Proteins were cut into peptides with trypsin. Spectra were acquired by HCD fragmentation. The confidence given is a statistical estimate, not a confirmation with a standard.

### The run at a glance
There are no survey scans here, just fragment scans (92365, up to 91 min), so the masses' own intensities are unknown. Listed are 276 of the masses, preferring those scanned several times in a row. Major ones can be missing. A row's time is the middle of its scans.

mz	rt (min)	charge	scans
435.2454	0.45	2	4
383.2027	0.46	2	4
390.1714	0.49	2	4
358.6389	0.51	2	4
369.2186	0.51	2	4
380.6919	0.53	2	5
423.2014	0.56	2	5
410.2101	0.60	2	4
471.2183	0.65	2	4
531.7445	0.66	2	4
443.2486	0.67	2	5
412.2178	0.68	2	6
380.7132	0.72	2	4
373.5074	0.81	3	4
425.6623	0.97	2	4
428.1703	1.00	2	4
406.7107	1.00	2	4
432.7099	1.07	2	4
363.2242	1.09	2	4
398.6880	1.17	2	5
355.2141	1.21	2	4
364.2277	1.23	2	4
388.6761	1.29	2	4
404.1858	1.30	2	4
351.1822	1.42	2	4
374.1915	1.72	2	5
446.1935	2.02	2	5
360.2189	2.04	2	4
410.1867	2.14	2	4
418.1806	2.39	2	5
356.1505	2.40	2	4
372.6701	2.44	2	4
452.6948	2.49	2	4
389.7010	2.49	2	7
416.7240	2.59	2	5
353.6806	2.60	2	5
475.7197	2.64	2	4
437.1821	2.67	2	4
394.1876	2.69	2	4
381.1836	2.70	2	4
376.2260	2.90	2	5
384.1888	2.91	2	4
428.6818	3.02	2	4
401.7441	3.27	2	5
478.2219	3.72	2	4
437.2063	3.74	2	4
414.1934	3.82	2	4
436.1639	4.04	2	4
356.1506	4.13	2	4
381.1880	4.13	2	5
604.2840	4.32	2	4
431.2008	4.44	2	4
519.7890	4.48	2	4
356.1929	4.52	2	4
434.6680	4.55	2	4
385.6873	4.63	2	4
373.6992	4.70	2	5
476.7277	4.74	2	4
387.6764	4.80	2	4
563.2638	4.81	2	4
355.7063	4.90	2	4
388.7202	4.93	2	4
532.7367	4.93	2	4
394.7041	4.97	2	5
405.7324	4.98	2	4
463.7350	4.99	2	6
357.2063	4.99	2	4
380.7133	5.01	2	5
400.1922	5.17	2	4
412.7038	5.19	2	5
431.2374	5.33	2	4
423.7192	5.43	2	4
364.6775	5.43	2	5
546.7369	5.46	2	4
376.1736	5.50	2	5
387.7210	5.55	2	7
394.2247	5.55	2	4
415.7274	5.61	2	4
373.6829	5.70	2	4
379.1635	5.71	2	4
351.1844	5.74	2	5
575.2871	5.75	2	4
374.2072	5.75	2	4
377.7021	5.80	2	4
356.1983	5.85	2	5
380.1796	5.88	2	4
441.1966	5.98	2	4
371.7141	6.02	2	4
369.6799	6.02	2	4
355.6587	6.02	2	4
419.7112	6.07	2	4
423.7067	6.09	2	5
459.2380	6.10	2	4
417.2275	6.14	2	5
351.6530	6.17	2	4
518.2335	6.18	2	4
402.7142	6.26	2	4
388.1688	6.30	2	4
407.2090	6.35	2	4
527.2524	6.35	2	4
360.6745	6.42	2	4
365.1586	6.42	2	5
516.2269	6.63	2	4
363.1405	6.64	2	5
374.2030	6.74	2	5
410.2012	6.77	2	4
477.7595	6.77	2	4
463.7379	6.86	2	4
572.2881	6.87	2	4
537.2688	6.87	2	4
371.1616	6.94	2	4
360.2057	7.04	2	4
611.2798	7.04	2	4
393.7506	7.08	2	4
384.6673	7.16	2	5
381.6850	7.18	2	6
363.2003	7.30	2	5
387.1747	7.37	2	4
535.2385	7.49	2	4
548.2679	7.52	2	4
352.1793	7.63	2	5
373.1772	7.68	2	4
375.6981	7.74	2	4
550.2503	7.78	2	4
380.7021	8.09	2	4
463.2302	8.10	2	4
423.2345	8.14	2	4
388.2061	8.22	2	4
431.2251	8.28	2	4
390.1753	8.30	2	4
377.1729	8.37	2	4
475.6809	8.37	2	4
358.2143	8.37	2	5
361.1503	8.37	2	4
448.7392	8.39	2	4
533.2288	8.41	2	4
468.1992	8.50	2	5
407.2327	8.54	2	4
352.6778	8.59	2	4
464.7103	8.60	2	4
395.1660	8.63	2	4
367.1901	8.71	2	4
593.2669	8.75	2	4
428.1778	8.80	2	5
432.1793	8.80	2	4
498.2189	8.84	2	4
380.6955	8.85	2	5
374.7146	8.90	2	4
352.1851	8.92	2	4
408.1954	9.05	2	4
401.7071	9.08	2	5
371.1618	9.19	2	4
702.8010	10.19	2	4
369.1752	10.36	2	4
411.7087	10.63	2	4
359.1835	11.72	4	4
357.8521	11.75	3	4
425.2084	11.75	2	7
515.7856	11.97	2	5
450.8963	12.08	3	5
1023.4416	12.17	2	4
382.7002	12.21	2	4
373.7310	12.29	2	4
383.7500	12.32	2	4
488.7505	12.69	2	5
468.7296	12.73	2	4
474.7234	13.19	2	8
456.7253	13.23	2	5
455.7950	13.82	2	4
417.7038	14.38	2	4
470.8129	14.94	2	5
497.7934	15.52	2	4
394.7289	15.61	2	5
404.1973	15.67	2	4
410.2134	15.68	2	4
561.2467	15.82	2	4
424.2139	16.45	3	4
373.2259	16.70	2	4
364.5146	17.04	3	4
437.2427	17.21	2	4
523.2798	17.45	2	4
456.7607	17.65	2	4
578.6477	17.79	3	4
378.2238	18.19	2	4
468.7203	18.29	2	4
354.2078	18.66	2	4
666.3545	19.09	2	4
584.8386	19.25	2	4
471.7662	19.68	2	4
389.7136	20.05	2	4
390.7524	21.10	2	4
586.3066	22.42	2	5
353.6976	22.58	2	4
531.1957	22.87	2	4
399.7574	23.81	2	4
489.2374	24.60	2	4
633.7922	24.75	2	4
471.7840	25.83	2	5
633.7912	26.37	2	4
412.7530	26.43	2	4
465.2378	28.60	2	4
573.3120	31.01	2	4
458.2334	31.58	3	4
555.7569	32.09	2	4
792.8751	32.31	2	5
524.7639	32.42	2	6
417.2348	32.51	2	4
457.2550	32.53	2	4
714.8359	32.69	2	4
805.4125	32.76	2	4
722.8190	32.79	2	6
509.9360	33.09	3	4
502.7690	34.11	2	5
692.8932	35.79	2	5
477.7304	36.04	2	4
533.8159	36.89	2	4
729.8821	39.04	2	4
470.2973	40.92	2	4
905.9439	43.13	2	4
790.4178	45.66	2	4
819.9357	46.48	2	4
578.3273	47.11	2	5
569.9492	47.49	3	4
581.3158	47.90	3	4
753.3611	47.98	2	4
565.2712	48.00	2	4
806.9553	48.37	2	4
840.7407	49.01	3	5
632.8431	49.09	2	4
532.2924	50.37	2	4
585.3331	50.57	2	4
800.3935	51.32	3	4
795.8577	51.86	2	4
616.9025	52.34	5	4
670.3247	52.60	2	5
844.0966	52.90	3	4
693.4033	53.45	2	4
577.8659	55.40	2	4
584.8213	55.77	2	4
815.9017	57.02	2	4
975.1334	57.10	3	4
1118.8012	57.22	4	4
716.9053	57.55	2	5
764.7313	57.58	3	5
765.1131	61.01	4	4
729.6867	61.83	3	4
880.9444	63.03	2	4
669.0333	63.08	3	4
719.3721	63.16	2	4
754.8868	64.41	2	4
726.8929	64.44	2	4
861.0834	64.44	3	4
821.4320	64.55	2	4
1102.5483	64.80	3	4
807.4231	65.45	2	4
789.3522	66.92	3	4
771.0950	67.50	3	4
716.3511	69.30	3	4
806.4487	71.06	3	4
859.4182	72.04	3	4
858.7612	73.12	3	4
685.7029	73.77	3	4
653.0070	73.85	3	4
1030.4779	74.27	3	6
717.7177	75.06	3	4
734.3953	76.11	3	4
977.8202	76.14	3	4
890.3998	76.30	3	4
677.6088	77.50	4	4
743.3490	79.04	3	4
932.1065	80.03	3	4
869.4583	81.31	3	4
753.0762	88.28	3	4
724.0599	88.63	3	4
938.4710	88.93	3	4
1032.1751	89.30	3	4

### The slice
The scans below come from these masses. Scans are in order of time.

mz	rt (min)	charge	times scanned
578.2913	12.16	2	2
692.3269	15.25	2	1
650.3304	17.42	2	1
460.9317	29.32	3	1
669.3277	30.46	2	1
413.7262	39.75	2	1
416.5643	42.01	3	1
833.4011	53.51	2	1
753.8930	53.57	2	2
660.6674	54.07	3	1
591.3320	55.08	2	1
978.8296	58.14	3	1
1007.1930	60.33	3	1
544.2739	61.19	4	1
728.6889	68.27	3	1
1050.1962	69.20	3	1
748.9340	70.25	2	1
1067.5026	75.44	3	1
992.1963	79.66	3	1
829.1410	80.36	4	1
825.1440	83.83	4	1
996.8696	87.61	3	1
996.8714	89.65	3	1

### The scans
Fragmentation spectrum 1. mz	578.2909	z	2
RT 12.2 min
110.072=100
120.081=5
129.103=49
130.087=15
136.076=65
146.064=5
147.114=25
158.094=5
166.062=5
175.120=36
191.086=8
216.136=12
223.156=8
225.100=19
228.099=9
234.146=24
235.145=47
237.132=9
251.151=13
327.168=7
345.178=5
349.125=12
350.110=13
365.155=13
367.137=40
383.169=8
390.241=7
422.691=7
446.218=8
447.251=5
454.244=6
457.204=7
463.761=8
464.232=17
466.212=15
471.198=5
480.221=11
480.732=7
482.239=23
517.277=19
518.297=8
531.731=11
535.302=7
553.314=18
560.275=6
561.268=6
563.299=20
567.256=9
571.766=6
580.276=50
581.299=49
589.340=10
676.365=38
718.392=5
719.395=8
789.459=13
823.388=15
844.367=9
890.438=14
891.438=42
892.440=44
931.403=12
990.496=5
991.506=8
Peak assignments: H immonium 110.072, y1-H2O 129.103, y1-NH3 130.087, y1 147.114, y2-H2O 216.136, y2 234.146, b3-H2O 349.125, b3-NH3 350.110, b3 367.137, y4 390.241, y5 447.251, y10++ 463.761, b4 480.221, y6 518.297, b5 567.256, y7 589.340, y8 676.365, y9 789.459, b9 823.388
Putative IDs:
- DNHISAAGGVSK	almost certain, 99%

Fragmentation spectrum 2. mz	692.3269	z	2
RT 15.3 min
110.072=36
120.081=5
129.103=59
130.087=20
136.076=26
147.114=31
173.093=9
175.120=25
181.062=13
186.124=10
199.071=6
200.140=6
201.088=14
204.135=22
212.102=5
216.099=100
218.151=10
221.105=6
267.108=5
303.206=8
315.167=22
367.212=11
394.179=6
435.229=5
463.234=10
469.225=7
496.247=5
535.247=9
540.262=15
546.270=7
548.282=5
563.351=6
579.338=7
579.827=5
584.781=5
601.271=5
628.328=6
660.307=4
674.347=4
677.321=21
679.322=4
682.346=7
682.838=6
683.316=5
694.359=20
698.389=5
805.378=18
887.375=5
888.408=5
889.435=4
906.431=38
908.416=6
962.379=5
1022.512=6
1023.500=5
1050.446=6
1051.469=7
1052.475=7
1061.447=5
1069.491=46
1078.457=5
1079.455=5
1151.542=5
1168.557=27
Peak assignments: H immonium 110.072, Y immonium 136.076, y1 175.120, b2-NH3 199.071, b2 216.099, b3 315.167, y3 469.225, y8++ 535.247, y4 540.262, y9++ 584.781, y5 677.321, precursor-H2O++ 683.316, y6 805.378, y7-H2O 888.408, y7 906.431, y8-H2O 1051.469, y8-NH3 1052.475, y8 1069.491, y9-NH3 1151.542, y9 1168.557
Putative IDs:
- SQVYTQHAYMR	almost certain, 99%

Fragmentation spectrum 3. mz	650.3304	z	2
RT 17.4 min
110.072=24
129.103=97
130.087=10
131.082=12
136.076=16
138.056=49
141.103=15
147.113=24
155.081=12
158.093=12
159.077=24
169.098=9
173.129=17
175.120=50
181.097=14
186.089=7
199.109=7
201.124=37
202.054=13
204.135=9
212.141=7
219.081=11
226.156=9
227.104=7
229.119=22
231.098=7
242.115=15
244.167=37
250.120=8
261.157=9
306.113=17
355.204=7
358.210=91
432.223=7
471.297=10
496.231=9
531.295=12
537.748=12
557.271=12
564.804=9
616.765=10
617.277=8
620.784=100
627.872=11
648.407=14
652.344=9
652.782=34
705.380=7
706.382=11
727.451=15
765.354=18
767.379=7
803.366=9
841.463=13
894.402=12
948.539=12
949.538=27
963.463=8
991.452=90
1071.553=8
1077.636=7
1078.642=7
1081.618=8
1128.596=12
Peak assignments: y1-H2O 129.103, y1-NH3 130.087, y1 147.113, a2 201.124, y2 204.135, b2 229.119, y3 261.157, y4 358.210, y5 471.297, y9 841.463, y11 1071.553
Putative IDs:
- VETEGNQAIPGGK	almost certain, 99%

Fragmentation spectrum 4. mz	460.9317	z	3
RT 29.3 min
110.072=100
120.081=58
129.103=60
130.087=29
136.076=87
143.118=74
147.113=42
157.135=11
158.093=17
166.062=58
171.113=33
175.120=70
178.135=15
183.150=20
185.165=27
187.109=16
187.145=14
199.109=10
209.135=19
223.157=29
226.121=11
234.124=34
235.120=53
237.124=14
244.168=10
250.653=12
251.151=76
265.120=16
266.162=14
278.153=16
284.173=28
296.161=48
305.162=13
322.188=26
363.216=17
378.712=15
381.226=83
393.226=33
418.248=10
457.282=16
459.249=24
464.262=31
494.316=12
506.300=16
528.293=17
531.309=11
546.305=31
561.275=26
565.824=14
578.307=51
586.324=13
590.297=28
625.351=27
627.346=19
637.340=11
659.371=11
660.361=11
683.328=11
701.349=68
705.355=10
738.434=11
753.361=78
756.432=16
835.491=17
Peak assignments: H immonium 110.072, y1-H2O 129.103, y1-NH3 130.087, y1 147.113, a2 223.157, b2 251.151, y2-H2O 266.162, internal-PPT-H2O 278.153, y2 284.173, internal-PPT 296.161, y3-H2O 363.216, y3 381.226, y7++ 418.248, y4 494.316, internal-PPTPL 506.300, b5-H2O 528.293, b5 546.305, y10++ 565.824, y5 625.351, internal-PPTPLM 637.340, y6 738.434, y7 835.491
Putative IDs:
- LHPPTPLMLPHK	almost certain, 99%
Apparently also in the isolation window: KGISAEDVNAAFR (3+), giving y1 175.120, y2 322.188, y3 393.226, b5 457.282, y4 464.262, y5 578.307, b6 586.324, b7 701.349

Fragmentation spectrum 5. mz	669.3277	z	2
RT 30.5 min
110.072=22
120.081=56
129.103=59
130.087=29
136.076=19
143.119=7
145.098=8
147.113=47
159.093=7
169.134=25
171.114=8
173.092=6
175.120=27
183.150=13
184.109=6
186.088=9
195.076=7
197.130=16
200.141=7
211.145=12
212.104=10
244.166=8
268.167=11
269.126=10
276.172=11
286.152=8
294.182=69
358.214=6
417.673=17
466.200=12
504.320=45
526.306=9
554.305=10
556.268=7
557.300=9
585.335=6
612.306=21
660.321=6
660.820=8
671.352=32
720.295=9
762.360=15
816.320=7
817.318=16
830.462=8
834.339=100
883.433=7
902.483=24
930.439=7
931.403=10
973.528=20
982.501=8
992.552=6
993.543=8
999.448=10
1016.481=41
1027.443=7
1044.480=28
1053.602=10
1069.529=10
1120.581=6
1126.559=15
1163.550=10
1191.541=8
Peak assignments: F immonium 120.081, y1-H2O 129.103, y1-NH3 130.087, y1 147.113, internal-PI-CO 183.150, a2 184.109, b2-NH3 195.076, internal-PI 211.145, b2 212.104, b3 269.126, y2-H2O 276.172, y2 294.182, internal-PIF 358.214, y4 504.320, y11++ 612.306, precursor-H2O++ 660.321, precursor-NH3++ 660.820, b8-H2O 816.320, b8-NH3 817.318, b8 834.339, y7 883.433, y8 982.501, a10 1016.481, b10-NH3 1027.443, b10 1044.480, y9 1069.529, y10 1126.559, a11 1163.550, b11 1191.541
Putative IDs:
- NPGSVNQDPIFK with a sodium ion in place of a proton (+21.982 Da); the site is not settled	highly likely, 90%

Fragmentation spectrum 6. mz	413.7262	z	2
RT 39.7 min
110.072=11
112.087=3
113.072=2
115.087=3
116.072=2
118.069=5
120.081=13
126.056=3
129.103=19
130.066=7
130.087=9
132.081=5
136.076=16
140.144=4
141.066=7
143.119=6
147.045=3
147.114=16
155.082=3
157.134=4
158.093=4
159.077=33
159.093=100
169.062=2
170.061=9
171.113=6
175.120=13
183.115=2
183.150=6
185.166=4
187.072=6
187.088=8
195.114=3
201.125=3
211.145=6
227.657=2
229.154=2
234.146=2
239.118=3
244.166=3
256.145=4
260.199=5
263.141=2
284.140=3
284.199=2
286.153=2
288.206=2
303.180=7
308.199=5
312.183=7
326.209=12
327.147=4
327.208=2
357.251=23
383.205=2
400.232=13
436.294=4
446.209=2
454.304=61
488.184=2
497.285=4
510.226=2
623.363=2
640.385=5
Peak assignments: y1-H2O 129.103, y1-NH3 130.087, y1 147.114, a2 159.077, W immonium 159.093, b2-H2O 169.062, internal-PL-CO 183.150, b2 187.072, internal-PP 195.114, internal-PL 211.145, y4++ 227.657, internal-WP-CO 256.145, y2 260.199, internal-WP 284.140, internal-PPL 308.199, y5-NH3++ 312.183, y3 357.251, y4-H2O 436.294, y4 454.304, y5-NH3 623.363, y5 640.385
Putative IDs:
- DAWPPLK	almost certain, 98%

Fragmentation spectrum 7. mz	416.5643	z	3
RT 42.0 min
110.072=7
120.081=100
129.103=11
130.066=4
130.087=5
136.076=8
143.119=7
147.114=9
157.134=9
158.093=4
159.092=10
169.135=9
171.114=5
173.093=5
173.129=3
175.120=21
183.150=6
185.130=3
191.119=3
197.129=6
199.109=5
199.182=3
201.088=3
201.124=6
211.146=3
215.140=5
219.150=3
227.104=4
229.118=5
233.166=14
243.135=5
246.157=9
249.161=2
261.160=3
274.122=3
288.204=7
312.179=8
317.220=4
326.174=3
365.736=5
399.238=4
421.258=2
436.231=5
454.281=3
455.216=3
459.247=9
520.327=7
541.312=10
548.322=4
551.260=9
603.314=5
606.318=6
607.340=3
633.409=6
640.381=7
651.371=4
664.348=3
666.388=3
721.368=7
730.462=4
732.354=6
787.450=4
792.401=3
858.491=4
Peak assignments: H immonium 110.072, F immonium 120.081, y1-H2O 129.103, y1-NH3 130.087, y1 147.114, a2 233.166, b2 261.160, y6-NH3++ 312.179, y3 317.220, y4 454.281, y5 541.312, y6 640.381, y7 787.450, y8 858.491
Putative IDs:
- FLEAFVSHGIK	almost certain, 99%

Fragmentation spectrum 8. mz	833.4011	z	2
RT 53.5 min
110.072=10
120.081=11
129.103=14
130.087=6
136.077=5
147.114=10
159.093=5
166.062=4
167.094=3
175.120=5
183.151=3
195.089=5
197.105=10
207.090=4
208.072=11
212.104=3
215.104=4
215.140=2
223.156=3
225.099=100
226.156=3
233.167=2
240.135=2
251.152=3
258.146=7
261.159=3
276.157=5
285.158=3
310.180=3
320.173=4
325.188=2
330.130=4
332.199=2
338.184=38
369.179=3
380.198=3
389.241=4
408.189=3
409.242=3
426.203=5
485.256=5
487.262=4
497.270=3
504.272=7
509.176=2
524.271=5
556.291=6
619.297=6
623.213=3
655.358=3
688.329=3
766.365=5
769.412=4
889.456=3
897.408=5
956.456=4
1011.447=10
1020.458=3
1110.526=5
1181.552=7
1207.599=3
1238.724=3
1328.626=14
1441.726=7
Peak assignments: H immonium 110.072, F immonium 120.081, y1-H2O 129.103, y1-NH3 130.087, y1 147.114, a2 197.105, b2-H2O 207.090, internal-HI-CO 223.156, b2 225.099, internal-IF-CO 233.167, internal-HI 251.152, y2-H2O 258.146, internal-IF 261.159, y2 276.157, internal-AVN 285.158, b3-H2O 320.173, internal-IFA 332.199, b3 338.184, y3 389.241, b4 485.256, y4 504.272, internal-MFDD 509.176, b5 556.291, y5 619.297, b6 655.358, y6 766.365, y7 897.408, y8 1011.447, y9 1110.526, y10 1181.552, y11 1328.626
Putative IDs:
- SHIFAVNMFDDIEK	almost certain, 99%

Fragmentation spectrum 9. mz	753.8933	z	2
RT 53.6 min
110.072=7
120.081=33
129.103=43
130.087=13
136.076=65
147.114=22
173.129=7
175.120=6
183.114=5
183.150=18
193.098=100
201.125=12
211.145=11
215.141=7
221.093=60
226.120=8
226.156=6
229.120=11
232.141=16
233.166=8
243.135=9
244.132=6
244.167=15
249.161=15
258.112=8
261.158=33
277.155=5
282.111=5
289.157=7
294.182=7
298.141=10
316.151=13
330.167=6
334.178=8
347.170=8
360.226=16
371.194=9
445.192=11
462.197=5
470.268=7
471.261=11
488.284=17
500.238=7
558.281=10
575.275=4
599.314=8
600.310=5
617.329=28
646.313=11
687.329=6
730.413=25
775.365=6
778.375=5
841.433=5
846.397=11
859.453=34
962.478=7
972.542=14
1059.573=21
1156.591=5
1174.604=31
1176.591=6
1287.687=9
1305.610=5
Peak assignments: F immonium 120.081, y1-NH3 130.087, y1 147.114, y3-NH3 316.151, internal-ISDE 445.192, b6 575.275, b9-H2O 841.433, b9 859.453, b10 972.542, b11 1059.573, b12-H2O 1156.591, b12 1174.604
Putative IDs:
- VAEGFAGKVISDEGK	highly likely, 90%

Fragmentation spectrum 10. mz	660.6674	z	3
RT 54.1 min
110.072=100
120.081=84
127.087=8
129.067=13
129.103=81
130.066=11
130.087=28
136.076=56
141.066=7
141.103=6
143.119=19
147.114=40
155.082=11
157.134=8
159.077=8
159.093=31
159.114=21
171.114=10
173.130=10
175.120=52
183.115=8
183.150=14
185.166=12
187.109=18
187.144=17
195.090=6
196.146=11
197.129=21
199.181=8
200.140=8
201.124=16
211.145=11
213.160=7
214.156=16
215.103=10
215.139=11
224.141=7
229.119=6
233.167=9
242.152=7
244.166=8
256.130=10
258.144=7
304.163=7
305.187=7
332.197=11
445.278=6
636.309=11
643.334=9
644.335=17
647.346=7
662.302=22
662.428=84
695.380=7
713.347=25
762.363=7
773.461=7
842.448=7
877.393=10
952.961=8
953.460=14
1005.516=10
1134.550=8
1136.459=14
Peak assignments: H immonium 110.072, F immonium 120.081, y1-H2O 129.103, y1-NH3 130.087, Y immonium 136.076, y1 147.114, a2 214.156, b2-H2O 224.141, b2 242.152, y2-NH3 258.144, y3 332.197, y4 445.278, y10++ 636.309, y6 695.380, y12++ 713.347, y7 842.448, y8 1005.516, y9 1134.550
Putative IDs:
- QLVDVPGHEYFSYLGQK	almost certain, 99%

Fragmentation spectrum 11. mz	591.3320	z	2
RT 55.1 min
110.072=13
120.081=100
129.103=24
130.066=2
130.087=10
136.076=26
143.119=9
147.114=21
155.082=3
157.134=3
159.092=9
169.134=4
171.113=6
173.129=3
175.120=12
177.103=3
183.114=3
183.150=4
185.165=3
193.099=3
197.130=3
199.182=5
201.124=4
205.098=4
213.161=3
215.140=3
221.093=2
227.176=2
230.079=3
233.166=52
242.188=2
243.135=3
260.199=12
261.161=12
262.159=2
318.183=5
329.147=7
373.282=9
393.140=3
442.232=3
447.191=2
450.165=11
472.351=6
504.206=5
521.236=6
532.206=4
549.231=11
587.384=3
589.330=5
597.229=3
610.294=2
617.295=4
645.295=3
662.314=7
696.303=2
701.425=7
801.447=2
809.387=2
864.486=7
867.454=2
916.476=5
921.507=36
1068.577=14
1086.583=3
Peak assignments: F immonium 120.081, y1-H2O 129.103, y1-NH3 130.087, Y immonium 136.076, y1 147.114, internal-FG-CO 177.103, internal-VI-CO 185.165, internal-GY-CO 193.099, internal-IL-CO 199.182, internal-FG 205.098, internal-VI 213.161, internal-GY 221.093, internal-IL 227.176, internal-ND 230.079, a2 233.166, y2-H2O 242.188, y2 260.199, b2 261.161, b3 318.183, internal-NDV 329.147, y3 373.282, internal-YND 393.140, internal-NDVI 442.232, internal-GYND 450.165, y4 472.351, y5 587.384, y6 701.425, b7 809.387, y7 864.486, y8 921.507, y9 1068.577
Putative IDs:
- IFGYNDVILK	almost certain, 99%

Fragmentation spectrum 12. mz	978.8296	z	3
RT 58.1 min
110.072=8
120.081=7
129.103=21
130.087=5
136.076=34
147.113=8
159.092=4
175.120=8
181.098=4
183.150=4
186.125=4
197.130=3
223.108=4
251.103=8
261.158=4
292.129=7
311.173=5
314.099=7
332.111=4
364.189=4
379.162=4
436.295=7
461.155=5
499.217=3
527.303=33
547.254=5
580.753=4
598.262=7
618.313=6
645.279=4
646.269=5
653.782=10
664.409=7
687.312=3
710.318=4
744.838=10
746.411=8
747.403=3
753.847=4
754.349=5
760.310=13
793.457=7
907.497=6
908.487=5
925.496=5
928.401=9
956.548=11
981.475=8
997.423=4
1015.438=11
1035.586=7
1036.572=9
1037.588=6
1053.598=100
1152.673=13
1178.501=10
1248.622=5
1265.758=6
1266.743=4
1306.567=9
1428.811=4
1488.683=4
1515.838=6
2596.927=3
Peak assignments: y1-H2O 129.103, y1-NH3 130.087, Y immonium 136.076, y1 147.113, internal-GK 186.125, internal-VP 197.130, internal-SY-CO 223.108, internal-SY 251.103, y2 261.158, internal-YQ 292.129, b3-H2O 314.099, b3 332.111, internal-ISY 364.189, internal-SYQ 379.162, internal-PPIK 436.295, b4 461.155, b10-H2O++ 499.217, y9++ 527.303, internal-PASYQ 547.254, b11-H2O++ 580.753, y5 618.313, b12-NH3++ 645.279, b6 646.269, b12++ 653.782, internal-PPIKLD 664.409, b13++ 710.318, b14-H2O++ 744.838, y6 746.411, b14++ 753.847, b14++ 13C 754.349, b7 760.310, b9 928.401, y8 956.548, b18-NH3++ 981.475, b10-H2O 997.423, b10 1015.438, y9-H2O 1035.586, y9-NH3 1036.572, y9 1053.598, y10 1152.673, b11 1178.501, y11 1265.758, b12 1306.567, y12 1428.811, b14-H2O 1488.683, y13 1515.838
Putative IDs:
- DSEEGKNPASYQISYLVPPIKLDENK	almost certain, 99%

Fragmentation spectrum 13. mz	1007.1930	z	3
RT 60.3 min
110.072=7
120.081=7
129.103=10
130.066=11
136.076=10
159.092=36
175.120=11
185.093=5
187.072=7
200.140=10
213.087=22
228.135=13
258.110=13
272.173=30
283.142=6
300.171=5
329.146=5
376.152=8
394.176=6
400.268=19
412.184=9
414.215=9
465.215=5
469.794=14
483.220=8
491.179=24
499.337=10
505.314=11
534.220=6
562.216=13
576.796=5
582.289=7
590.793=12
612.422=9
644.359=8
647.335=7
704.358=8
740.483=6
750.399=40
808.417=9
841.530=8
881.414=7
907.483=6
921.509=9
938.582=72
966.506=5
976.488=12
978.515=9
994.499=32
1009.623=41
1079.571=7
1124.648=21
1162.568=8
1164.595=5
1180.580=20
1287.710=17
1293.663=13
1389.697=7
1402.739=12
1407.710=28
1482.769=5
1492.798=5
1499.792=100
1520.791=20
Peak assignments: H immonium 110.072, Y immonium 136.076, W immonium 159.092, y1 175.120, internal-PD-CO 185.093, b2 187.072, internal-LN-CO 200.140, internal-PD 213.087, internal-LN 228.135, b3 258.110, y2 272.173, internal-LW 300.171, b4 329.146, internal-PDY 376.152, y3 400.268, b5-H2O 412.184, internal-WLN 414.215, y8++ 469.794, b6-H2O 483.220, internal-PDYD 491.179, y4 499.337, y9++ 505.314, internal-PDYDA 562.216, b7-H2O 582.289, b12++ 590.793, y5 612.422, y11++ 644.359, b13++ 647.335, b14++ 704.358, y6 740.483, y13++ 750.399, y7 841.530, b10 881.414, y8 938.582, a11 966.506, b11-H2O 976.488, b11 994.499, y9 1009.623, y10 1124.648, b12-H2O 1162.568, b12 1180.580, y11 1287.710, b13 1293.663, b14-H2O 1389.697, y12 1402.739, b14 1407.710, y13-NH3 1482.769, a15 1492.798, y13 1499.792, b15 1520.791
Putative IDs:
- EGAATAVSHGLWLNIPDYDAPTQLVKPR	almost certain, 99%

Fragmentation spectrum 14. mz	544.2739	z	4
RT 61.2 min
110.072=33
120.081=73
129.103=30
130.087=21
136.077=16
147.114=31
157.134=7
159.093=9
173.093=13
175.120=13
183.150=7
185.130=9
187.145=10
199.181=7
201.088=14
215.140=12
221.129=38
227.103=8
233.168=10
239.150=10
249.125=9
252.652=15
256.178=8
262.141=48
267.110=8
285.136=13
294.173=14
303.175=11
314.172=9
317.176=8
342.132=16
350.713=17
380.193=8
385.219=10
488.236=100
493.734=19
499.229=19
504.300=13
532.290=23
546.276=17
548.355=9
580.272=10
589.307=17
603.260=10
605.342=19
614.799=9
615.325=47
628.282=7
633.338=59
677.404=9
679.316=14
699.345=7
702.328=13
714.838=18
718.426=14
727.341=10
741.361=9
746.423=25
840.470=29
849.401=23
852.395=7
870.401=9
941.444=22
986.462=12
Peak assignments: H immonium 110.072, F immonium 120.081, y1-H2O 129.103, y1-NH3 130.087, y1 147.114, internal-LA-CO 157.134, internal-AE-CO 173.093, internal-LA 185.130, internal-TL-CO 187.145, internal-AE 201.088, internal-TL 215.140, internal-FT-CO 221.129, internal-PE 227.103, b2-NH3 239.150, internal-FT 249.125, b2 256.178, y2 262.141, internal-EH 267.110, internal-HF 285.136, internal-LAE 314.172, b5++ 317.176, internal-DPE 342.132, internal-IEH 380.193, b3 385.219, y4 488.236, y8++ 493.734, internal-HFVD 499.229, b4 532.290, y5 603.260, a5 605.342, y10++ 614.799, b5-H2O 615.325, b5 633.338, y11++ 679.316, y6 702.328, y12++ 714.838, a6 718.426, b6 746.423, y7 849.401, y8 986.462
Putative IDs:
- VREFTLAEIEHFVDPEDK	almost certain, 99%

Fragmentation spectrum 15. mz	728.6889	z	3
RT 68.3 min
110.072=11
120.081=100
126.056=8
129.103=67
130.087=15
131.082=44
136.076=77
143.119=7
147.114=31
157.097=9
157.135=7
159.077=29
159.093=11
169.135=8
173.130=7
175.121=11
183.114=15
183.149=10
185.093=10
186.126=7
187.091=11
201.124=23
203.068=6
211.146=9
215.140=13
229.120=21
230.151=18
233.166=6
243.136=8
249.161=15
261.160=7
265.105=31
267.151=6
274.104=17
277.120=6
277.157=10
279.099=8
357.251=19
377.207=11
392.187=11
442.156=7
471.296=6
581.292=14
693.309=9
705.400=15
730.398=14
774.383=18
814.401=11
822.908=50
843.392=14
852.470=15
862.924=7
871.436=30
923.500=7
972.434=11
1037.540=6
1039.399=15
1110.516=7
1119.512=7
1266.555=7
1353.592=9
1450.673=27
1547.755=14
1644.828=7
Peak assignments: F immonium 120.081, y1-H2O 129.103, y1-NH3 130.087, Y immonium 136.076, y1 147.114, a2 201.124, b2 229.120, y3 377.207, b3 392.187, y5 581.292, y7 843.392, y8 972.434, y9 1119.512, y10 1266.555, y11 1353.592, y12 1450.673
Putative IDs:
- LDYLTKPSFFEDFGFTEK	almost certain, 99%

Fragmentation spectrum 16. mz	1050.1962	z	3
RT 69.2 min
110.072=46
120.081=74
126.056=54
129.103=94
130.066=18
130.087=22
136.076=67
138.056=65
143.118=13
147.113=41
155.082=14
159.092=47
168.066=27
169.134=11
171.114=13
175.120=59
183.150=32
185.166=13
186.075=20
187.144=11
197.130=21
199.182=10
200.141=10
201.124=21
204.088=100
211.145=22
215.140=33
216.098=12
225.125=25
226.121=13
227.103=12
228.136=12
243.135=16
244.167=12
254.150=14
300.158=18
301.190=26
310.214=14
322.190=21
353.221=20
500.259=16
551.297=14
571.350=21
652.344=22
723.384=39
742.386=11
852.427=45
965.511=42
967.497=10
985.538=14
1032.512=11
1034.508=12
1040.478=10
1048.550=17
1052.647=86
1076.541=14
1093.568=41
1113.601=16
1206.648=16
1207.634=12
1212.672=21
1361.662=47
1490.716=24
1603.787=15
Peak assignments: F immonium 120.081, W immonium 159.092, y1 175.120, internal-VAG 228.136, y2 322.190, b3-H2O 353.221, y4 551.297, b5 571.350, y5 652.344, y6 723.384, y7 852.427, y8 965.511, b9 985.538, y9-NH3 1076.541, y9 1093.568, b11 1113.601, y10 1206.648, b12 1212.672
Putative IDs:
- KLESLPSMVAGVWSNDNNLQLEATTQFR	highly likely, 90%

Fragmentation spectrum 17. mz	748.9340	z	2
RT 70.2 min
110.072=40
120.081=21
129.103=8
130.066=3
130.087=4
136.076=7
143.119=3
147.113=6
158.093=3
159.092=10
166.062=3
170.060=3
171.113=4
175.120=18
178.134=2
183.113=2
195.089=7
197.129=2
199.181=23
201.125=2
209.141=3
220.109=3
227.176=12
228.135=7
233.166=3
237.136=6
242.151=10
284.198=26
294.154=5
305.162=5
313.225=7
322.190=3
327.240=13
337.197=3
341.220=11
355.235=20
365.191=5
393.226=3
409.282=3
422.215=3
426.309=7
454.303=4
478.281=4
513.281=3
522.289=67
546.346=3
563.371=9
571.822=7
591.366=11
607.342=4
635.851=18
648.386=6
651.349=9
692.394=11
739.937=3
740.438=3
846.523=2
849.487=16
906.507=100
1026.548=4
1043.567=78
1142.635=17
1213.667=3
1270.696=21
Peak assignments: H immonium 110.072, F immonium 120.081, internal-LG-CO 143.119, y1-NH3 158.093, internal-LG 171.113, y1 175.120, internal-SL-H2O 183.113, internal-HG 195.089, a2 199.181, internal-SL 201.125, internal-VH-CO 209.141, b2 227.176, internal-GAV 228.135, internal-VH 237.136, internal-LGA 242.151, b3 284.198, y2-NH3 305.162, y2 322.190, a4 327.240, internal-LGAV 341.220, b4 355.235, internal-VHGV 393.226, a5 426.309, b5 454.303, y9-H2O++ 513.281, y9++ 522.289, a6 563.371, y10++ 571.822, b6 591.366, y11++ 607.342, y12++ 635.851, b7 648.386, y5 651.349, y13++ 692.394, precursor-H2O++ 739.937, precursor-H2O++ 13C 740.438, b9 846.523, y7 849.487, y8 906.507, y9-NH3 1026.548, y9 1043.567, y10 1142.635, y11 1213.667, y12 1270.696
Putative IDs:
- LLGAVHGVVESLFR	almost certain, 99%

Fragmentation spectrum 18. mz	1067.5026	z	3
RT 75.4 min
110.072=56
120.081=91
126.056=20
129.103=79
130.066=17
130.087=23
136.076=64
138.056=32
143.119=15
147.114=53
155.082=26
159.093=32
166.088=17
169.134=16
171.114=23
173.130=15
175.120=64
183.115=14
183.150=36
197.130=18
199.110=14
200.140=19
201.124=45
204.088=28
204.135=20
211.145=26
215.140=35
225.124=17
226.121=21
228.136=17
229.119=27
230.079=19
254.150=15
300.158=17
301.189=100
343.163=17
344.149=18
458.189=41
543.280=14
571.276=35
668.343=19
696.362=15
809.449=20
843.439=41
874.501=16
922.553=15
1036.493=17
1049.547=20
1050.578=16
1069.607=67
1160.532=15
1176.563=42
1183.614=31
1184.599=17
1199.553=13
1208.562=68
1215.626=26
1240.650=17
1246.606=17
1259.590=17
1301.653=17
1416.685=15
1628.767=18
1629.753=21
Peak assignments: H immonium 110.072, F immonium 120.081, Y immonium 136.076, W immonium 159.093, y1 175.120, a2 201.124, b2 229.119, internal-IDN 343.163, b3 344.149, b4 458.189, a5 543.280, b5 571.276, y8 1049.547, y20-CH4SO++ 1176.563, y20-H2O++ 1199.553, y20++ 1208.562, y10 1301.653, y11 1416.685, y13 1628.767
Putative IDs:
- DIDNIITPPSPVM[Oxidation]YPDDHDTWNVQVFR	highly likely, 90%

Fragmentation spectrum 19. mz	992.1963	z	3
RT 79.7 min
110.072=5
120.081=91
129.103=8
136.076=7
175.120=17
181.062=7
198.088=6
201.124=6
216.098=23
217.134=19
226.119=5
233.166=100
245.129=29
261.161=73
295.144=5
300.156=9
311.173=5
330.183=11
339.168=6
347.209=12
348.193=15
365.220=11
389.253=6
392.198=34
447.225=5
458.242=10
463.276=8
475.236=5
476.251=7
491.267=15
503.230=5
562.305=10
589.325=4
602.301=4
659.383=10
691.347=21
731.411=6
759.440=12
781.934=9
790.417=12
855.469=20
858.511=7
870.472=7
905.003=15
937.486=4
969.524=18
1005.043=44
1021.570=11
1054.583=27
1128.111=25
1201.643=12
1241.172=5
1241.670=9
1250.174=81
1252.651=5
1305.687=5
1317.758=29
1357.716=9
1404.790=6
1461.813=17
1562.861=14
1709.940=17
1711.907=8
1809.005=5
Peak assignments: F immonium 120.081, Y immonium 136.076, y1 175.120, internal-SQ-H2O 198.088, internal-LS 201.124, internal-SQ 216.098, internal-PF-CO 217.134, internal-QP 226.119, a2 233.166, internal-PF 245.129, b2 261.161, internal-FF 295.144, internal-VAE 300.156, b3-H2O 330.183, b3 348.193, y3 389.253, internal-PFF 392.198, internal-FVAE 447.225, b4-H2O 458.242, b4 476.251, internal-PFFV 491.267, internal-PFFVA 562.305, y12++ 659.383, internal-PFFVAE 691.347, y14++ 731.411, y15++ 781.934, y16++ 855.469, y17++ 905.003, y18++ 969.524, y19++ 1005.043, y20++ 1054.583, y21++ 1128.111, y22++ 1201.643, y23-H2O++ 1241.172, y23-NH3++ 1241.670, y23++ 1250.174, y24-NH3++ 1305.687, y12 1317.758, y25++ 1357.716, y13 1404.790, y14 1461.813, y15 1562.861, y16 1709.940, y17 1809.005
Putative IDs:
- FLSQPFFVAEVFTGSPGKYVALAETIR	almost certain, 99%

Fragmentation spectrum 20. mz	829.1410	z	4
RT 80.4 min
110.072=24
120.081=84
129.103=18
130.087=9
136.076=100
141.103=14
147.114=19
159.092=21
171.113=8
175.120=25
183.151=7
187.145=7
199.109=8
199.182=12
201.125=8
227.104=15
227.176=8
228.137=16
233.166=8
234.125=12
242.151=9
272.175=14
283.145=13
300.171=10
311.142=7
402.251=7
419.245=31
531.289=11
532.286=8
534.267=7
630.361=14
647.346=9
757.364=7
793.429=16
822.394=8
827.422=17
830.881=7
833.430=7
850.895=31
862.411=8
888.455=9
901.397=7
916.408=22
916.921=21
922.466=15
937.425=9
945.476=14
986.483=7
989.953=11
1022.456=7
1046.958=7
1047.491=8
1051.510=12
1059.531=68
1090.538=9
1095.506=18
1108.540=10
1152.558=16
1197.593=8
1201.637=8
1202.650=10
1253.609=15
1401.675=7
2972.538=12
Peak assignments: H immonium 110.072, F immonium 120.081, Y immonium 136.076, W immonium 159.092, internal-GL 171.113, y1 175.120, internal-PE-CO 199.109, a2 199.182, internal-PE 227.104, b2 227.176, internal-LN 228.137, y2 272.175, internal-WI 300.171, y3 419.245, b5 532.286, y4 534.267, y5 647.346, y13++ 822.394, y6 833.430, y14++ 850.895, b9 888.455, y15++ 916.408, b10 945.476, y16++ 989.953, y17++ 1046.958, y8 1059.531, b11-H2O 1090.538, b11 1108.540, y10 1253.609
Putative IDs:
- LITM[Oxidation]GLGGEGYLNFMGNEFGHPEWIDFPR	almost certain, 99%

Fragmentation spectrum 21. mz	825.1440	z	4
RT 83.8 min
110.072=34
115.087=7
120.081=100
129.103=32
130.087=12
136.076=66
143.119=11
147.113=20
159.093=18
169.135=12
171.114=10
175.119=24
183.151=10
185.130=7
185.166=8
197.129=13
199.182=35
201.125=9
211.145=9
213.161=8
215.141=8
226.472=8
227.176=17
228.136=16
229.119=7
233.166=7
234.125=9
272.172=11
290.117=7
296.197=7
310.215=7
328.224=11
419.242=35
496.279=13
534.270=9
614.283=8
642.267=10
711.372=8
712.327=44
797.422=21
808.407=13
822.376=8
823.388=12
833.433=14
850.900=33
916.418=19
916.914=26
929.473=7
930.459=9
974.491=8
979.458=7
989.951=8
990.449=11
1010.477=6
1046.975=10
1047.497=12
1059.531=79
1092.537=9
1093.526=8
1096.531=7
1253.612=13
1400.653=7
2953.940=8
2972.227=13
Against scan 20, this peptide measures about 15.99 Da lighter. Shared peaks include that scan's y4, y6, y8, y10, y14++, y15++, y16++ and y17++. Moved by the same mass: that scan's b10 to 929.473, b11 to 1092.537.
Peak assignments: H immonium 110.072, F immonium 120.081, Y immonium 136.076, internal-GL-CO 143.119, W immonium 159.093, internal-GL 171.114, y1 175.119, internal-IT-H2O 197.129, a2 199.182, internal-ID-CO 201.125, internal-IT 215.141, b2 227.176, internal-LN 228.136, internal-ID 229.119, y2 272.172, internal-TMG 290.117, b3-H2O 310.215, b3 328.224, y3 419.242, y4 534.270, y6 833.433, y14++ 850.900, y15++ 916.418, y15++ 13C 916.914, b10 929.473, y16++ 989.951, y16++ 13C 990.449, y17++ 1046.975, y8 1059.531, b11 1092.537, y10 1253.612
Putative IDs:
- LITMGLGGEGYLNFMGNEFGHPEWIDFPR	almost certain, 99%

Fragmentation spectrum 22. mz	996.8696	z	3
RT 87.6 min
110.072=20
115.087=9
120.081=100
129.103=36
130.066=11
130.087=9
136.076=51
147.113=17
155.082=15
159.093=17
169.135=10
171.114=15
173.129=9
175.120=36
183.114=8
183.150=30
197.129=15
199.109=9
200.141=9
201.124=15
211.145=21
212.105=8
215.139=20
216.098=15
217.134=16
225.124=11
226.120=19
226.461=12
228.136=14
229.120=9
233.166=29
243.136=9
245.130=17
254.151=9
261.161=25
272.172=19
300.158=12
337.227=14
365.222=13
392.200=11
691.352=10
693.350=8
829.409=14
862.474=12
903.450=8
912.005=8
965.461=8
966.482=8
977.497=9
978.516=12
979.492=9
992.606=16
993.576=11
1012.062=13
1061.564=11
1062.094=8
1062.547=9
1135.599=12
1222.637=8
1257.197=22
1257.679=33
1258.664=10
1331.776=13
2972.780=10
Peak assignments: F immonium 120.081, Y immonium 136.076, y1 175.120, a2 233.166, b2 261.161, internal-VAE 300.158, internal-PFF 392.200, internal-PFFVAE 691.352, y16++ 862.474, y17++ 912.005, y19++ 1012.062, y20++ 1061.564, y23++ 1257.197, y12 1331.776
Putative IDs:
- FLSQPFFVAEVFTGSPGKYVALAE[Methyl]TIR	less likely, 25%
- FLSQPFFVAEVFTGSPGK[Methyl]YVALAETIR	less likely, 15%
The fragments leave the site open.

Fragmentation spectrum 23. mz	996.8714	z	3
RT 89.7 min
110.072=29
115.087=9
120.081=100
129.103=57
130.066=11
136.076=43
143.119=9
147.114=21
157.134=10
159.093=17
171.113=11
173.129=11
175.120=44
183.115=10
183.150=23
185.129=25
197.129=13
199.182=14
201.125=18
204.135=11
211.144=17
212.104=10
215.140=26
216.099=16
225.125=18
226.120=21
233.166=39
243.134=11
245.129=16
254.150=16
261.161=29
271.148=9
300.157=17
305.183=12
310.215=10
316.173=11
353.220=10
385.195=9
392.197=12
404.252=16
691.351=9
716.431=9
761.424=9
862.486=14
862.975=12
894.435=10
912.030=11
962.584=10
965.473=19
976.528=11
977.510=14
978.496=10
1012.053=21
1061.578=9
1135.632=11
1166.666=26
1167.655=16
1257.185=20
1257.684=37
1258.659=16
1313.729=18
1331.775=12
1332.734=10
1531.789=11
Peak assignments: F immonium 120.081, Y immonium 136.076, y1 175.120, a2 233.166, b2 261.161, internal-VAE 300.157, internal-PFF 392.197, internal-PFFVAE 691.351, y6 716.431, y16++ 862.486, y18++ 976.528, y19++ 1012.053, y20++ 1061.578, y23++ 1257.185, y23++ 13C 1257.684, y12 1331.775
Putative IDs:
- FLSQPFFVAEVFTGSPGKYVALAE[Methyl]TIR	less likely, 35%

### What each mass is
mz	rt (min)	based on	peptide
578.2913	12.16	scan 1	DNHISAAGGVSK
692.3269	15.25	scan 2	SQVYTQHAYMR
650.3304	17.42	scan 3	VETEGNQAIPGGK
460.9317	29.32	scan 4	LHPPTPLMLPHK
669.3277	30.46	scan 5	NPGSVNQDPIFK, carrying a sodium ion in place of a proton (+21.982 Da) at an undetermined site
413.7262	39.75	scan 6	DAWPPLK
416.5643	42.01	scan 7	FLEAFVSHGIK
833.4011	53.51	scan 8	SHIFAVNMFDDIEK
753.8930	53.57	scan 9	VAEGFAGKVISDEGK
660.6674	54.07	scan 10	QLVDVPGHEYFSYLGQK
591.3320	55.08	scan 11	IFGYNDVILK
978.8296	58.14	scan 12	DSEEGKNPASYQISYLVPPIKLDENK
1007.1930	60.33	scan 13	EGAATAVSHGLWLNIPDYDAPTQLVKPR
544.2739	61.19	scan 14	VREFTLAEIEHFVDPEDK
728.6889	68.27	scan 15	LDYLTKPSFFEDFGFTEK
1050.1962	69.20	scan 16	KLESLPSMVAGVWSNDNNLQLEATTQFR
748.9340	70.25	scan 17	LLGAVHGVVESLFR
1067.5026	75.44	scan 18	DIDNIITPPSPVM[Oxidation]YPDDHDTWNVQVFR
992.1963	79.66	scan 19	FLSQPFFVAEVFTGSPGKYVALAETIR
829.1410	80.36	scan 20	LITM[Oxidation]GLGGEGYLNFMGNEFGHPEWIDFPR
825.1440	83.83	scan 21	LITMGLGGEGYLNFMGNEFGHPEWIDFPR
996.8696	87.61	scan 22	FLSQPFFVAEVFTGSPGKYVALAE[Methyl]TIR (only a guess)
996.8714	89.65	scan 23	FLSQPFFVAEVFTGSPGKYVALAE[Methyl]TIR (only a guess)